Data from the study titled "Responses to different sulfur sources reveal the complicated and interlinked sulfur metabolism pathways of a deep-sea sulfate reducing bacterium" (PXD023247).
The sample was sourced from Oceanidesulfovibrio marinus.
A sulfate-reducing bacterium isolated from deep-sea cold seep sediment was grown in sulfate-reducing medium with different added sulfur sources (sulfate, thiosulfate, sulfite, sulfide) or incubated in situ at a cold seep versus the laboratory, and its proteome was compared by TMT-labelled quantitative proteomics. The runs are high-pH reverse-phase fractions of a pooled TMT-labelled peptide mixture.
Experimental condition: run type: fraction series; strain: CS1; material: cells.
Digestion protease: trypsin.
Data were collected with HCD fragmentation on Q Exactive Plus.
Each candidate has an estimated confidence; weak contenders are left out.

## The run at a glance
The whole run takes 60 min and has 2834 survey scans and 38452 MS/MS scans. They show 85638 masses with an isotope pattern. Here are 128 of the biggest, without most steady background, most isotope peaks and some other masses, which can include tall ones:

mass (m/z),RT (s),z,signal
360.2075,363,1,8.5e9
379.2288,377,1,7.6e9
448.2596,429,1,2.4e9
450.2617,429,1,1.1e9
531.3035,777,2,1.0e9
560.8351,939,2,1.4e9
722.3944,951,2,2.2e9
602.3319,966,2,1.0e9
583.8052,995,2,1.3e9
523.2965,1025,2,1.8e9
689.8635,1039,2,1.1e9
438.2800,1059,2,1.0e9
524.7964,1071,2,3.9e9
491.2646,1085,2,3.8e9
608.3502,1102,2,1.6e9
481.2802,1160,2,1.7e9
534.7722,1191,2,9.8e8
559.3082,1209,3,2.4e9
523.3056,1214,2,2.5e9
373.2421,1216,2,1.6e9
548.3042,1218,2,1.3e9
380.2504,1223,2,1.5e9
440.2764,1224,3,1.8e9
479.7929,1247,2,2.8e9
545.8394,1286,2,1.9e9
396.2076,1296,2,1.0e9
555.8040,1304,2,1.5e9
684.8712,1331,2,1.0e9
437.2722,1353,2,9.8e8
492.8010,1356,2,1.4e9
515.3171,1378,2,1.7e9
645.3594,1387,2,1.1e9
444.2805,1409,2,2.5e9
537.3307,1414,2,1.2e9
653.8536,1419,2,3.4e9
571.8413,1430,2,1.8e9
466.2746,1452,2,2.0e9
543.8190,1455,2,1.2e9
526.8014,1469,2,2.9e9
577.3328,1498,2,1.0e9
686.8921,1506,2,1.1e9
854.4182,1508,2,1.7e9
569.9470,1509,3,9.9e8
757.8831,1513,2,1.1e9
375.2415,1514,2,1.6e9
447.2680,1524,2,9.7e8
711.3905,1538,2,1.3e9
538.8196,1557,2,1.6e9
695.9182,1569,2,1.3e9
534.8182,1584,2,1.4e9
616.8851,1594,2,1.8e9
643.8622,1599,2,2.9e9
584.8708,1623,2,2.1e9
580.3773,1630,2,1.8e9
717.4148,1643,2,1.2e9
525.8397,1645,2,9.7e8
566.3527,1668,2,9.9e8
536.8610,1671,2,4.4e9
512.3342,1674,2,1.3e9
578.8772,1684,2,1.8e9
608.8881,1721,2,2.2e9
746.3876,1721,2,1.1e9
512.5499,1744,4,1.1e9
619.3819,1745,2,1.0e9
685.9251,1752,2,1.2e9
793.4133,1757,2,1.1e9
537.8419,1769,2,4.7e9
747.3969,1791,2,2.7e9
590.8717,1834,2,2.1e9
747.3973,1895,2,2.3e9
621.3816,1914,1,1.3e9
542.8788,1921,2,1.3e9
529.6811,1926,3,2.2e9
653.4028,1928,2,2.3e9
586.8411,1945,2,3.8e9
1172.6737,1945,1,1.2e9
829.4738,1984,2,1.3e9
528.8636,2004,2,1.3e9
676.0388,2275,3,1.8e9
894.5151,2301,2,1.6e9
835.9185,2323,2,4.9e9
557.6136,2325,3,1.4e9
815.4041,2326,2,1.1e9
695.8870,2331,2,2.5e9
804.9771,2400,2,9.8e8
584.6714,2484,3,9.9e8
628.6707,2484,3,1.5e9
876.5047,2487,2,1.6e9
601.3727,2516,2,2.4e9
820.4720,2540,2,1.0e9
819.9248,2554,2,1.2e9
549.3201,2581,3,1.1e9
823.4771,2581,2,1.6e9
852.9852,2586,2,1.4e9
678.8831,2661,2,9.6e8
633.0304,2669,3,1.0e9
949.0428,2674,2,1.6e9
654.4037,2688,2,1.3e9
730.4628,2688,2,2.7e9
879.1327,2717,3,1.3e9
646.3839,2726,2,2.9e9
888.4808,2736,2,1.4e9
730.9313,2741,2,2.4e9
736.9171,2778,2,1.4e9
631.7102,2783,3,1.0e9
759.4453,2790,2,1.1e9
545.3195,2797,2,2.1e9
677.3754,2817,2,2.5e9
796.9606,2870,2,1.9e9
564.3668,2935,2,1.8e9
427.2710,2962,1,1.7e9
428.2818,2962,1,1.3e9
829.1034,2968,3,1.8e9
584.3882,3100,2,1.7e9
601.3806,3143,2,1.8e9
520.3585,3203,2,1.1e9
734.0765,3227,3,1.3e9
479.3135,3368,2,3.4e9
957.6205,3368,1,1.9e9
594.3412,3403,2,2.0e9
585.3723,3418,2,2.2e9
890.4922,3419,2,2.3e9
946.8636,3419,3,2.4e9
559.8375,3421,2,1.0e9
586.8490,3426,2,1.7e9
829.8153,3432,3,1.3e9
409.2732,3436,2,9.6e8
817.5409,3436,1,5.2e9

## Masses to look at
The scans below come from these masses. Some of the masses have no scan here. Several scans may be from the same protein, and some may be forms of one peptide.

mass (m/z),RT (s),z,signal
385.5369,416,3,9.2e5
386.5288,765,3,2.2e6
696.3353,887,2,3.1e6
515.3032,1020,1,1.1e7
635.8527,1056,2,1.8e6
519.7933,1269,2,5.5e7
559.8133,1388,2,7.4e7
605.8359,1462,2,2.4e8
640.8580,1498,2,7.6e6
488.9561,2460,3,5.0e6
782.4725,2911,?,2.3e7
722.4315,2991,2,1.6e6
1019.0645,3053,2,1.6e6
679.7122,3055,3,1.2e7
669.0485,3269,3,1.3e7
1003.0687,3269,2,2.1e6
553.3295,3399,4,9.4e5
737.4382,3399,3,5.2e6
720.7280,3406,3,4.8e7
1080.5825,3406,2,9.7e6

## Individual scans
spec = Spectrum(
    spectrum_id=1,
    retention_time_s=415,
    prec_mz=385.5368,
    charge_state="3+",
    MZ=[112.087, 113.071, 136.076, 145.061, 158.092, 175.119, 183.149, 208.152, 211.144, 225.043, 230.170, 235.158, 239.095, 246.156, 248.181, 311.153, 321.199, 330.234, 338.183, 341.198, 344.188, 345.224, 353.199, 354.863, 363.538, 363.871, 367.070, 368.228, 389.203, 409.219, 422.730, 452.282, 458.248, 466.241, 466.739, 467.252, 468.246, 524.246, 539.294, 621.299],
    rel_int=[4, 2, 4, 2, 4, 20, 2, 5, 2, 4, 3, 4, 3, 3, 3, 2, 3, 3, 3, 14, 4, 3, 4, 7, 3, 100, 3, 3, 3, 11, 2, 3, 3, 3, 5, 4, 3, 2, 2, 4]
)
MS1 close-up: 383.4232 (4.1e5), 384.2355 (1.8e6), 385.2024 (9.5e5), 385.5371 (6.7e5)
Peptide matches:
1. [TMT6plex]-M[Oxidation]RPDYAR picked at isotope +1 (prob. 0.90)
From: Tetratricopeptide repeat protein (E8L03_02390, A0ABX6NB77)
Fragment ions:
112.087,R-NH3 immonium
136.076,Y immonium
158.092,y1-NH3
175.119,y1
230.170,cleaved tag
246.156,y2
311.153,y5(2+)
363.871,prec-CH4SO(3+)
389.203,y6(2+)
409.219,y3
524.246,y4
621.299,y5

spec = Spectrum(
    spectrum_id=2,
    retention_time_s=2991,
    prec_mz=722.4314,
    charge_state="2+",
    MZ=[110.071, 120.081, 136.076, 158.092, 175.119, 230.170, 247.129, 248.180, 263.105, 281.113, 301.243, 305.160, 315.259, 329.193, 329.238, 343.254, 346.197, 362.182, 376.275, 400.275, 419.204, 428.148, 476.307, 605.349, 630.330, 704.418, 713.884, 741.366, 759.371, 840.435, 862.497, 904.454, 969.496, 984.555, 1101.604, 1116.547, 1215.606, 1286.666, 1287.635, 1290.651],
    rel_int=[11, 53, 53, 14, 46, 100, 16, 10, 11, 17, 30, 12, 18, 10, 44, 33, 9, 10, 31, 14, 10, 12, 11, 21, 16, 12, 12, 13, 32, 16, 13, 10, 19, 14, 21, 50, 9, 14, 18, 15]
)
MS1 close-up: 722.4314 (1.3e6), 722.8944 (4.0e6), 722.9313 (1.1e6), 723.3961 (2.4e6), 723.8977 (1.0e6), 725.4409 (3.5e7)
Peptide matches:
1. [TMT6plex]-LGPAVGELVGFR (prob. 0.65)
From: Alpha-acetolactate decarboxylase (budA, A0A6P1ZIX4), if the peptide is right
Fragment ions:
120.081,F immonium
158.092,y1-NH3
175.119,y1
230.170,cleaved tag
305.160,y2-NH3
315.259,a1
343.254,b1
362.182,y3-NH3
400.275,b2
1101.604,y11

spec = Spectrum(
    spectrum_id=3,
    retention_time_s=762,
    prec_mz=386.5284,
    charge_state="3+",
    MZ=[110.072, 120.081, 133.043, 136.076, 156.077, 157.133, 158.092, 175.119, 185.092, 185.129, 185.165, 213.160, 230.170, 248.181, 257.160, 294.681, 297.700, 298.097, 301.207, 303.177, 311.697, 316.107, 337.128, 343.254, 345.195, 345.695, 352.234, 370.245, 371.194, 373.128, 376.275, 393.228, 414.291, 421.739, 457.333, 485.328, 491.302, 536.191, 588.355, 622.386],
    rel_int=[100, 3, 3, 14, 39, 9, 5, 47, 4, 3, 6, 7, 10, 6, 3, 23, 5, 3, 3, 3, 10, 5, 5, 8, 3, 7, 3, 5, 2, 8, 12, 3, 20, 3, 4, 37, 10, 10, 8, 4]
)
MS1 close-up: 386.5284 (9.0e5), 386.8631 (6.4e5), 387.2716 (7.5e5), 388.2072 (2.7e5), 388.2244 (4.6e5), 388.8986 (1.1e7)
Peptide matches:
1. [TMT6plex]-IAAHYGC[Carbamidomethyl]H (prob. 0.99)
From: CoB--CoM heterodisulfide reductase (E8L03_18770, A0ABX6NJI8)
Fragment ions:
110.072,H immonium
133.043,C(cam) immonium
136.076,Y immonium
156.077,y1
230.170,cleaved tag
298.097,y2-H2O
311.697,b4(2+)
316.107,y2
337.128,y5(2+)
343.254,b1
373.128,y3
393.228,b5(2+)
414.291,b2
421.739,b6(2+)
457.333,a3
485.328,b3
536.191,y4
622.386,b4

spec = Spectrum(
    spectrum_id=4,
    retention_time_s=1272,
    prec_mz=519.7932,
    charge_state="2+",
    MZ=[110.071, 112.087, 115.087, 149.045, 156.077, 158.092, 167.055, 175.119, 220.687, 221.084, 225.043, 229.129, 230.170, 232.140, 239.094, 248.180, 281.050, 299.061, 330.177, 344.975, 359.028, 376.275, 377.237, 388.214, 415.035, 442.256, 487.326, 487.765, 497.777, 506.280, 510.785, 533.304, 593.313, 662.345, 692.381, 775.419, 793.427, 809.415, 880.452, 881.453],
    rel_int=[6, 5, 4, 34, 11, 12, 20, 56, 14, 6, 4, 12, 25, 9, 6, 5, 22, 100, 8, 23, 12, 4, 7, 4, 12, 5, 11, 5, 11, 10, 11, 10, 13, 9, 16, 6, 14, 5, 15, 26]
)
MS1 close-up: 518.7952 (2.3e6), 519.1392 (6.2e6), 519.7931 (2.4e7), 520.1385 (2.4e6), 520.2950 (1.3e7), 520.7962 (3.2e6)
Peptide matches:
1. [TMT6plex]-FESVTAR (prob. 0.99)
From: Alpha-acetolactate decarboxylase (budA, A0A6P1ZIX4)
Fragment ions:
112.087,R-NH3 immonium
158.092,y1-NH3
175.119,y1
229.129,y2-NH3
230.170,cleaved tag
330.177,y3-NH3
377.237,b1
506.280,b2
510.785,prec-H2O(2+)
533.304,y5
593.313,b3
662.345,y6
692.381,b4
775.419,b5-H2O
793.427,b5

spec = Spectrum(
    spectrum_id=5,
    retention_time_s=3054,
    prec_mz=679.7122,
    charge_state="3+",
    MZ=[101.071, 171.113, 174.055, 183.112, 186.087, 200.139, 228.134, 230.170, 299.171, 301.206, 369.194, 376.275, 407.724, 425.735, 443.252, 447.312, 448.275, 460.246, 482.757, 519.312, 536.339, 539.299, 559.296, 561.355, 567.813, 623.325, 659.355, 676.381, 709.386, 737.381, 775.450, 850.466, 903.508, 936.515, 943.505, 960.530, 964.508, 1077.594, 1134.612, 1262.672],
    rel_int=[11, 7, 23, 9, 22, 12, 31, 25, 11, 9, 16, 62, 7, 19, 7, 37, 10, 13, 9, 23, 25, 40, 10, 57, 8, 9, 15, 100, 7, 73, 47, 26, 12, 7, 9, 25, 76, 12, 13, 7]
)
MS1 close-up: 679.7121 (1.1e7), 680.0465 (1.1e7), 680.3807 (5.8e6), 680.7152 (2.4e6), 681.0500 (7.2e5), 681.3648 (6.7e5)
Peptide matches:
1. [TMT6plex]-AFAW[Dioxidation]LNLGQVDNAK[TMT6plex] (prob. 0.90)
From: Tetratricopeptide repeat protein (E8L03_02390, A0ABX6NB77)
Fragment ions:
101.071,Q immonium
171.113,internal LG
186.087,internal GQ
200.139,internal LN-CO
228.134,internal LN
230.170,cleaved tag
299.171,internal LGQ
301.206,b1
376.275,y1
443.252,y6-H2O(2+)
447.312,y2
448.275,b2
519.312,b3
561.355,y3
659.355,y4-NH3
676.381,y4
709.386,a4
737.381,b4
775.450,y5
850.466,b5
903.508,y6
936.515,a6
943.505,y7-NH3
960.530,y7
964.508,b6
1077.594,b7
1134.612,b8
1262.672,b9

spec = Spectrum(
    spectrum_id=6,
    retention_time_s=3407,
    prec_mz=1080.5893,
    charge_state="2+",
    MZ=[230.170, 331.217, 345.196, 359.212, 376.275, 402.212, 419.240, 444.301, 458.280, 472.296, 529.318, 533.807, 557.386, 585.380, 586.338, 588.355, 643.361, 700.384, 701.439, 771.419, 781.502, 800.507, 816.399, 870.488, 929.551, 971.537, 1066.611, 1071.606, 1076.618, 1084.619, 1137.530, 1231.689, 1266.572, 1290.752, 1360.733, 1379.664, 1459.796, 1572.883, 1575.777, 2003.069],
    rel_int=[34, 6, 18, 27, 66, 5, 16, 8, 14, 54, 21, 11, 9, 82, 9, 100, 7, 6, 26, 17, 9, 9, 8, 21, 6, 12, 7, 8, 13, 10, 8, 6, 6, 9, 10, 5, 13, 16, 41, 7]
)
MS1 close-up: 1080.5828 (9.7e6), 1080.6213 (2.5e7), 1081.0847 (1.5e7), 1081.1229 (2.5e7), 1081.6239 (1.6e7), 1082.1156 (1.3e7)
Peptide matches:
1. [TMT6plex]-ELLPVLESSFPNGEPFR (prob. 0.90)
From: Formate dehydrogenase accessory protein FdhE (fdhE, A0A6P1ZDB5)
Fragment ions:
230.170,cleaved tag
331.217,a1
359.212,b1
402.212,y3-NH3
419.240,y3
444.301,a2
472.296,b2
557.386,a3
585.380,b3
781.502,b5
816.399,y7
1137.530,y10
1266.572,y11
1379.664,y12
1575.777,y14
Likely also present: [TMT6plex]-DLAGGGAVTIFEVLPDK[TMT6plex], 2+, precursor 1080.62. Ions: y1 376.275, b2 458.280, b3 529.318, b4 586.338, y3 588.355, b5 643.361, b6 700.384, y4 701.439, b7 771.419, y5 800.507, b8 870.488, y6 929.551, b9 971.537, y7 1076.618, b10 1084.619, b11 1231.689, y9 1290.752, b12 1360.733, b13 1459.796, b14 1572.883

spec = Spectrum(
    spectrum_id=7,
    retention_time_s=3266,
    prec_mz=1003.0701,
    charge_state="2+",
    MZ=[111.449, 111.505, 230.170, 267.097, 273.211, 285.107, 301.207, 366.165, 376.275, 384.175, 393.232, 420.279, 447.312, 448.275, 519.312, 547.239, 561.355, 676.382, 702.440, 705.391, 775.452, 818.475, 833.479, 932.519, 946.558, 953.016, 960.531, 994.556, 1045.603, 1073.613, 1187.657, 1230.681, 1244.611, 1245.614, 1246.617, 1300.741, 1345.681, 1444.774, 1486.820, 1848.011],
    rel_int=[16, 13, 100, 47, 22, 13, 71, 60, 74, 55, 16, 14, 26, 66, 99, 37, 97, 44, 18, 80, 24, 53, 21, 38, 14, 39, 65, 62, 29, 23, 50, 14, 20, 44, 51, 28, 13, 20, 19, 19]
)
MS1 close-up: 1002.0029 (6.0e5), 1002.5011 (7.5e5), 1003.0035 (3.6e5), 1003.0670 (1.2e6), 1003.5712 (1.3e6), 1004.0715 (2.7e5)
Against scan 5, the neutral mass is about 31.99 Da lighter. Shared peaks include scan 5's b2, b3, y1, y2, y3, y4, y5 and y7. Shifted by that mass: scan 5's b4 to 705.391, b5 to 818.475, b6 to 932.519, b7 to 1045.603, b9 to 1230.681.
Peptide matches:
1. [TMT6plex]-AFAWLNLGQVDNAK[TMT6plex] (prob. 0.99)
From: Tetratricopeptide repeat protein (E8L03_02390, A0ABX6NB77)
Fragment ions:
230.170,cleaved tag
273.211,a1
301.207,b1
376.275,y1
420.279,a2
447.312,y2
448.275,b2
519.312,b3
561.355,y3
676.382,y4
705.391,b4
775.452,y5
818.475,b5
932.519,b6
960.531,y7
994.556,prec-NH3(2+)
1045.603,b7
1073.613,y8
1187.657,y9
1230.681,b9
1300.741,y10
1444.774,b11
1486.820,y11

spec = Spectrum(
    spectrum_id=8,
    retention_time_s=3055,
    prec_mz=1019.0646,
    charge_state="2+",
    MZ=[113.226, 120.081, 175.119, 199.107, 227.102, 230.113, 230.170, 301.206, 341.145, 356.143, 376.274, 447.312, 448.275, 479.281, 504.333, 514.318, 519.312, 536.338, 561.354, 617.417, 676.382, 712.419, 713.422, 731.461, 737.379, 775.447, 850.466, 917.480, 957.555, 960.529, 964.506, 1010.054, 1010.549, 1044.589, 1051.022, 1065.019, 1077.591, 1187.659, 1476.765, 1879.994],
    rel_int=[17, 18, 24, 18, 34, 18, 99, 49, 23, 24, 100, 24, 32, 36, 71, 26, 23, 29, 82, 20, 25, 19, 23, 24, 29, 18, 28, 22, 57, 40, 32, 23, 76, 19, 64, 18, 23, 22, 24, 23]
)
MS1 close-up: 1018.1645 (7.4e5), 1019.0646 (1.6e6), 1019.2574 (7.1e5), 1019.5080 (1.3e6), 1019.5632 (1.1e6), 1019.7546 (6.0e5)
Same neutral mass as scan 5, in a different charge state and at about the same time. The peaks in common include scan 5's b6, b7, y1, y2, y3, y4, y5 and y7.
Peptide matches:
1. [TMT6plex]-AFAW[Dioxidation]LNLGQVDNAK[TMT6plex] (prob. 0.90)
From: Tetratricopeptide repeat protein (E8L03_02390, A0ABX6NB77)
Fragment ions:
120.081,F immonium
230.170,cleaved tag
301.206,b1
376.274,y1
447.312,y2
448.275,b2
519.312,b3
561.354,y3
676.382,y4
737.379,b4
775.447,y5
850.466,b5
960.529,y7
964.506,b6
1010.054,prec-H2O(2+)
1010.549,prec-NH3(2+)
1077.591,b7
1187.659,y9
1476.765,b11

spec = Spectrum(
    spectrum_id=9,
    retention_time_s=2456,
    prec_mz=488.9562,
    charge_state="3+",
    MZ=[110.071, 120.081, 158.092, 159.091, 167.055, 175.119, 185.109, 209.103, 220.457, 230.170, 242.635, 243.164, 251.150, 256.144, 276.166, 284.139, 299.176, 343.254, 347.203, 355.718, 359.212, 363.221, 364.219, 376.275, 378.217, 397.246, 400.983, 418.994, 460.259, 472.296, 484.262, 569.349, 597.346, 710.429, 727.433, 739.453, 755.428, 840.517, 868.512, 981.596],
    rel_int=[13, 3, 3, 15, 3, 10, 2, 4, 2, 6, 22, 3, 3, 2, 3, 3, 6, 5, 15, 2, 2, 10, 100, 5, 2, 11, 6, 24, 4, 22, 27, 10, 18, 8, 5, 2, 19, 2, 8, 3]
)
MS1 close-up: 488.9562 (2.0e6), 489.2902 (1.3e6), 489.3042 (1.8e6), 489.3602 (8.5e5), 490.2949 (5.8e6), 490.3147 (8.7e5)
Peptide matches:
1. [TMT6plex]-LEPWLLHATR (prob. 0.99)
From: Formate dehydrogenase accessory protein FdhE (fdhE, A0A6P1ZDB5)
Fragment ions:
110.071,H immonium
158.092,y1-NH3
159.091,W immonium
175.119,y1
209.103,internal HA
230.170,cleaved tag
242.635,y4(2+)
251.150,internal LH
256.144,internal PW-CO
276.166,y2
284.139,internal PW
299.176,y5(2+)
343.254,b1
347.203,y3
355.718,y6(2+)
472.296,b2
484.262,y4
569.349,b3
597.346,y5
710.429,y6
727.433,a4
755.428,b4
840.517,a5
868.512,b5
981.596,b6

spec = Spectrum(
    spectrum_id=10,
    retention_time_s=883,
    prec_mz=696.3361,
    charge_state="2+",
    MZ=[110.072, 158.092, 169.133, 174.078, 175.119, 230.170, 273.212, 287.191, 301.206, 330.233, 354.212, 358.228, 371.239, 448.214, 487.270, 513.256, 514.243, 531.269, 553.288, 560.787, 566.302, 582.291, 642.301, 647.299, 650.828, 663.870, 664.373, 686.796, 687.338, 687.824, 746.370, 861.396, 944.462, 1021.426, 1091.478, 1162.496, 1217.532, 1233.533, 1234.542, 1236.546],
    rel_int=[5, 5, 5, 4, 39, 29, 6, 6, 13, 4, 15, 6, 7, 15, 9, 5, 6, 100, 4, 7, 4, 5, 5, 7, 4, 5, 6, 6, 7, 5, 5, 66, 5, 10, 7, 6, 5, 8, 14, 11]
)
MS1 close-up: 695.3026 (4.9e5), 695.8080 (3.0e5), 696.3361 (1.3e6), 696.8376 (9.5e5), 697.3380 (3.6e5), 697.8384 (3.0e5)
Peptide matches:
1. [TMT6plex]-GAEC[Carbamidomethyl]VDC[Carbamidomethyl]PVR (prob. 0.99)
From: histidine kinase (E8L03_04990, A0ABX6NEU9)
Fragment ions:
158.092,y1-NH3
175.119,y1
230.170,cleaved tag
287.191,b1
330.233,a2
354.212,y3-NH3
358.228,b2
371.239,y3
487.270,b3
513.256,y4-H2O
514.243,y4-NH3
531.269,y4
647.299,b4
687.824,prec-NH3(2+)
746.370,b5
861.396,b6
1021.426,b7

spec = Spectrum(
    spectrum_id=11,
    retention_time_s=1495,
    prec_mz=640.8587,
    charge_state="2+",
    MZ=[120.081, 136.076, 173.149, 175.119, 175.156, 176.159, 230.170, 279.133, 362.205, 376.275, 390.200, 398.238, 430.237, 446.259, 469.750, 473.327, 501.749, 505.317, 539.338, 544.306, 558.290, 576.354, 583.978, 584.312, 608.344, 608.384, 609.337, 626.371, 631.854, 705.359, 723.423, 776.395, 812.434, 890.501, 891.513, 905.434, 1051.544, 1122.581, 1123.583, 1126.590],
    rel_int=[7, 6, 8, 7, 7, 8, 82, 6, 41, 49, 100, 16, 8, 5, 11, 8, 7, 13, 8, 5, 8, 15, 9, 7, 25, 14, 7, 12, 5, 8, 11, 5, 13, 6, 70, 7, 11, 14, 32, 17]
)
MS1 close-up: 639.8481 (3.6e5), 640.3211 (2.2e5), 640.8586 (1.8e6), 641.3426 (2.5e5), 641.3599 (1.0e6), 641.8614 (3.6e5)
Peptide matches:
1. [TMT6plex]-C[Carbamidomethyl]PAFAEK[TMT6plex] (prob. 0.99)
From: Alpha-acetolactate decarboxylase (budA, A0A6P1ZIX4)
Fragment ions:
120.081,F immonium
230.170,cleaved tag
362.205,a1
376.275,y1
390.200,b1
446.259,y6(2+)
505.317,y2
558.290,b3
576.354,y3
631.854,prec-H2O(2+)
705.359,b4
723.423,y4
776.395,b5
891.513,y6
905.434,b6

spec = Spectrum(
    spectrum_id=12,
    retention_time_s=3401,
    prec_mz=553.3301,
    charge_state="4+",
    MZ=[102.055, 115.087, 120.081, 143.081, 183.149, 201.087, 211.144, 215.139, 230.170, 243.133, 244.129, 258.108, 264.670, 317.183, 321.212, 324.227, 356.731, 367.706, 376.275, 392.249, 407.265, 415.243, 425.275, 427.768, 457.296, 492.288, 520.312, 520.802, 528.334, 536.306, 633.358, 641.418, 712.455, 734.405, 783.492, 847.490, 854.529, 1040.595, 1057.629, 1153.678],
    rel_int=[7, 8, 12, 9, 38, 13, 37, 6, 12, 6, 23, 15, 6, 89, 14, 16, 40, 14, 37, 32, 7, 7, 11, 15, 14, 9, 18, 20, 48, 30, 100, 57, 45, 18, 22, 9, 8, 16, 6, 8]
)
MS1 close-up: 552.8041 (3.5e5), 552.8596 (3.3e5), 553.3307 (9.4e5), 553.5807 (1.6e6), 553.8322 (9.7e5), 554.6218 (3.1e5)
Peptide matches:
1. [TMT6plex]-NLALAAAEGLPILTPC[Carbamidomethyl]K[TMT6plex] (prob. 0.99)
From: CoB--CoM heterodisulfide reductase (E8L03_18770, A0ABX6NJI8)
Fragment ions:
102.055,E immonium
115.087,internal AA-CO
143.081,internal AA
183.149,internal LP-CO
201.087,internal AE
211.144,internal LP
215.139,internal LT
230.170,cleaved tag
258.108,internal AEG
317.183,y3(2+)
324.227,internal LPI
367.706,y4(2+)
376.275,y1
415.243,y5-H2O(2+)
425.275,internal PILT
457.296,b2
520.312,y7-H2O(2+)
520.802,y7-NH3(2+)
528.334,b3
536.306,y2
633.358,y3
641.418,b4
712.455,b5
734.405,y4
783.492,b6
847.490,y5
854.529,b7
1040.595,b9
1057.629,y7
1153.678,b10

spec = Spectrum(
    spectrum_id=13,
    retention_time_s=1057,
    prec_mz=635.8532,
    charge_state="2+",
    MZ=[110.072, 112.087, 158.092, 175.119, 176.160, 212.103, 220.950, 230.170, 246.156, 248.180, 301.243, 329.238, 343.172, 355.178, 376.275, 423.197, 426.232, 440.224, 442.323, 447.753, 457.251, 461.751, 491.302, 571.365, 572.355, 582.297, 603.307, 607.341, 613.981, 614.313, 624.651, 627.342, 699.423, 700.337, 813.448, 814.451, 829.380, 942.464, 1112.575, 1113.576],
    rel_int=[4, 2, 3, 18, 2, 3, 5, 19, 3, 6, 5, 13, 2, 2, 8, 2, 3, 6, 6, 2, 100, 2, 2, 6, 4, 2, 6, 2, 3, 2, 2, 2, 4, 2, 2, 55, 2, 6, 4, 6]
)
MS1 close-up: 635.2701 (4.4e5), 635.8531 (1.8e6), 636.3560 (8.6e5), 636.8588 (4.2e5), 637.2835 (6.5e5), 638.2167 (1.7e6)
Peptide matches:
1. [TMT6plex]-VLEQDPNAR (prob. 0.99)
From: SAM-dependent chlorinase/fluorinase (E8L03_14640, A0ABX6NKE0)
Fragment ions:
112.087,R-NH3 immonium
158.092,y1-NH3
175.119,y1
212.103,internal PN
230.170,cleaved tag
246.156,y2
301.243,a1
329.238,b1
343.172,y3-NH3
440.224,y4-NH3
442.323,b2
457.251,y4
571.365,b3
627.342,prec-NH3(2+)
699.423,b4
700.337,y6
814.451,b5
829.380,y7
942.464,y8

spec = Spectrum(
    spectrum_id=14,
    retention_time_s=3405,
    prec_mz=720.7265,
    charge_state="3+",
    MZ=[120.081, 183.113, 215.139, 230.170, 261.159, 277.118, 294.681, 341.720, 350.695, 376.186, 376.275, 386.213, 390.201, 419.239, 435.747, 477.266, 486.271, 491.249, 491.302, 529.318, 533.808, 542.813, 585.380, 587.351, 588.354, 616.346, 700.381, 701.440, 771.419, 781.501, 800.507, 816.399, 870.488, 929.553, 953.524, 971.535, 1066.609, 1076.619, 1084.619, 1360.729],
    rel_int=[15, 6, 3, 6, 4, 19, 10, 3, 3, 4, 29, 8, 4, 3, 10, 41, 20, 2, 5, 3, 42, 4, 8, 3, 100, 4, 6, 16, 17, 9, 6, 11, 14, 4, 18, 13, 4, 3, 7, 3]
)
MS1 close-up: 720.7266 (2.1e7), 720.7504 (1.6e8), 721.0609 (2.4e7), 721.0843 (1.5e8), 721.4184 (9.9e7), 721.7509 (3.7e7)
The same neutral mass as scan 6, at another charge and at about the same time. Recurring here: scan 6's b3, b5, y3 and y7.
Peptide matches:
1. [TMT6plex]-ELLPVLESSFPNGEPFR (prob. 0.90)
From: Formate dehydrogenase accessory protein FdhE (fdhE, A0A6P1ZDB5)
Fragment ions:
120.081,F immonium
230.170,cleaved tag
419.239,y3
585.380,b3
781.501,b5
816.399,y7
Likely also present: [TMT6plex]-DLAGGGAVTIFEVLPDK[TMT6plex], 3+, precursor 720.75. Ions: y1 376.275, y2 491.302, b3 529.318, y3 588.354, b6 700.381, y4 701.440, b7 771.419, y5 800.507, b8 870.488, y6 929.553, b9 971.535, y7 1076.619, b10 1084.619, b12 1360.729

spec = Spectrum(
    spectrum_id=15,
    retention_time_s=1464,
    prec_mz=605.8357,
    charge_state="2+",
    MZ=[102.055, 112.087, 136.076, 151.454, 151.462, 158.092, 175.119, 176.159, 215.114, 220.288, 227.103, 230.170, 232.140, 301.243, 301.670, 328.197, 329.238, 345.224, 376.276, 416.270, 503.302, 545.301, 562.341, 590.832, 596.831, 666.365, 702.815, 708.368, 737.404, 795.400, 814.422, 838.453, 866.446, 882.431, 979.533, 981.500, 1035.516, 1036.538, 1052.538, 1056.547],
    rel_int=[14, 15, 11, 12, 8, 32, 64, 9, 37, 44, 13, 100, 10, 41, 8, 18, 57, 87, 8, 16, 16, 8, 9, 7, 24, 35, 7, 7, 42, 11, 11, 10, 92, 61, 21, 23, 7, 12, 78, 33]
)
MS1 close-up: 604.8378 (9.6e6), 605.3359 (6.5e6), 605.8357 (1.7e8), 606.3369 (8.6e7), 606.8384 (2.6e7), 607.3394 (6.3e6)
Peptide matches:
1. [TMT6plex]-VSSYAELGR (prob. 0.99)
From: SAM-dependent chlorinase/fluorinase (E8L03_14640, A0ABX6NKE0)
Fragment ions:
102.055,E immonium
112.087,R-NH3 immonium
136.076,Y immonium
158.092,y1-NH3
175.119,y1
215.114,y2-NH3
230.170,cleaved tag
232.140,y2
301.243,a1
328.197,y3-NH3
329.238,b1
345.224,y3
416.270,b2
503.302,b3
545.301,y5
596.831,prec-H2O(2+)
666.365,b4
708.368,y6
737.404,b5
795.400,y7
838.453,a6
866.446,b6
882.431,y8
979.533,b7

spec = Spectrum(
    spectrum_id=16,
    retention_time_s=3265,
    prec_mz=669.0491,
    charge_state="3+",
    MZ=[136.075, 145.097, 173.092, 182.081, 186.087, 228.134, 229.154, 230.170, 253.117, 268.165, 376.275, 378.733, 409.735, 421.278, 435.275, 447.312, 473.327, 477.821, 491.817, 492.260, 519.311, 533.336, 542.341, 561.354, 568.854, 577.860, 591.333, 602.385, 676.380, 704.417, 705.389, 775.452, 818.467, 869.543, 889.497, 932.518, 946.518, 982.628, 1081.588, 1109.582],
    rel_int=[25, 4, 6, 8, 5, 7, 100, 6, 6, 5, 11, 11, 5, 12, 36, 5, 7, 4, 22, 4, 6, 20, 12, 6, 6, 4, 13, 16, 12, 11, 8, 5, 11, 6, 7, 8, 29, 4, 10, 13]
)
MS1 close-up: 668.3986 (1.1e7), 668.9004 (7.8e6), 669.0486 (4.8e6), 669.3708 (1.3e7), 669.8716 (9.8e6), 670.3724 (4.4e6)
The same neutral mass as scan 7, in a different charge state and at about the same time. Recurring here: that scan's b4, b5, b6, y1, y2, y3, y4 and y5.
Peptide matches:
1. [TMT6plex]-AFAWLNLGQVDNAK[TMT6plex] (prob. 0.90)
From: Tetratricopeptide repeat protein (E8L03_02390, A0ABX6NB77)
Fragment ions:
230.170,cleaved tag
376.275,y1
447.312,y2
519.311,b3
561.354,y3
676.380,y4
705.389,b4
775.452,y5
818.467,b5
932.518,b6

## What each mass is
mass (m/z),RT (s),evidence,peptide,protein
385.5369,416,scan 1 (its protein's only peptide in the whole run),[TMT6plex]-M[Oxidation]RPDYAR picked at isotope +1,Tetratricopeptide repeat protein (A0ABX6NB77) (rests on one peptide)
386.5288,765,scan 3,[TMT6plex]-IAAHYGC[Carbamidomethyl]H,CoB--CoM heterodisulfide reductase (A0ABX6NJI8)
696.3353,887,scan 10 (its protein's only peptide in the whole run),[TMT6plex]-GAEC[Carbamidomethyl]VDC[Carbamidomethyl]PVR,histidine kinase (A0ABX6NEU9) (rests on one peptide)
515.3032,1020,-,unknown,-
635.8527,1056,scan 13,[TMT6plex]-VLEQDPNAR,SAM-dependent chlorinase/fluorinase (A0ABX6NKE0)
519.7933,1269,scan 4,[TMT6plex]-FESVTAR,budA
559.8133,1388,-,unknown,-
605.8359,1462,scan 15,[TMT6plex]-VSSYAELGR,SAM-dependent chlorinase/fluorinase (A0ABX6NKE0)
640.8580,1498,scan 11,[TMT6plex]-C[Carbamidomethyl]PAFAEK[TMT6plex],budA
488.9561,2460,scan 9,[TMT6plex]-LEPWLLHATR,fdhE
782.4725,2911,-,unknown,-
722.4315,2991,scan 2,[TMT6plex]-LGPAVGELVGFR (uncertain),"budA, if the peptide is right"
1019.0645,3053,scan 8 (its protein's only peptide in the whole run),[TMT6plex]-AFAW[Dioxidation]LNLGQVDNAK[TMT6plex],Tetratricopeptide repeat protein (A0ABX6NB77) (rests on one peptide)
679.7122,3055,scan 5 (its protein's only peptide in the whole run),[TMT6plex]-AFAW[Dioxidation]LNLGQVDNAK[TMT6plex],Tetratricopeptide repeat protein (A0ABX6NB77) (rests on one peptide)
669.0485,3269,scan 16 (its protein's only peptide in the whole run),[TMT6plex]-AFAWLNLGQVDNAK[TMT6plex],Tetratricopeptide repeat protein (A0ABX6NB77) (rests on one peptide)
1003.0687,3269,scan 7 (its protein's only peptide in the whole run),[TMT6plex]-AFAWLNLGQVDNAK[TMT6plex],Tetratricopeptide repeat protein (A0ABX6NB77) (rests on one peptide)
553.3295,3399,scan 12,[TMT6plex]-NLALAAAEGLPILTPC[Carbamidomethyl]K[TMT6plex],CoB--CoM heterodisulfide reductase (A0ABX6NJI8)
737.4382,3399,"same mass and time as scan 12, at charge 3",[TMT6plex]-NLALAAAEGLPILTPC[Carbamidomethyl]K[TMT6plex],CoB--CoM heterodisulfide reductase (A0ABX6NJI8)
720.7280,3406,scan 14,[TMT6plex]-ELLPVLESSFPNGEPFR,fdhE
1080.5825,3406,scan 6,[TMT6plex]-ELLPVLESSFPNGEPFR,fdhE

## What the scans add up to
- Scans 1, 5, 7, 8 and 16: 2 peptides of Tetratricopeptide repeat protein (E8L03_02390, A0ABX6NB77). These scans cover residues 142-148 and 154-167 of its 186 residues.
- Scans 3 and 12: 2 peptides of CoB--CoM heterodisulfide reductase (E8L03_18770, A0ABX6NJI8). These scans cover residues 60-76 and 149-156 of its 289 residues.
- Scans 4 and 11: 2 peptides of Alpha-acetolactate decarboxylase (budA, A0A6P1ZIX4). These scans cover residues 149-155 and 191-197 of its 267 residues. Scan 2 may belong here too.
- Scans 6, 9 and 14: 2 peptides of Formate dehydrogenase accessory protein FdhE (fdhE, A0A6P1ZDB5). These scans cover residues 79-105 of its 307 residues.
- Scans 13 and 15: 2 peptides of SAM-dependent chlorinase/fluorinase (E8L03_14640, A0ABX6NKE0). These scans cover residues 100-108 and 217-225 of its 286 residues.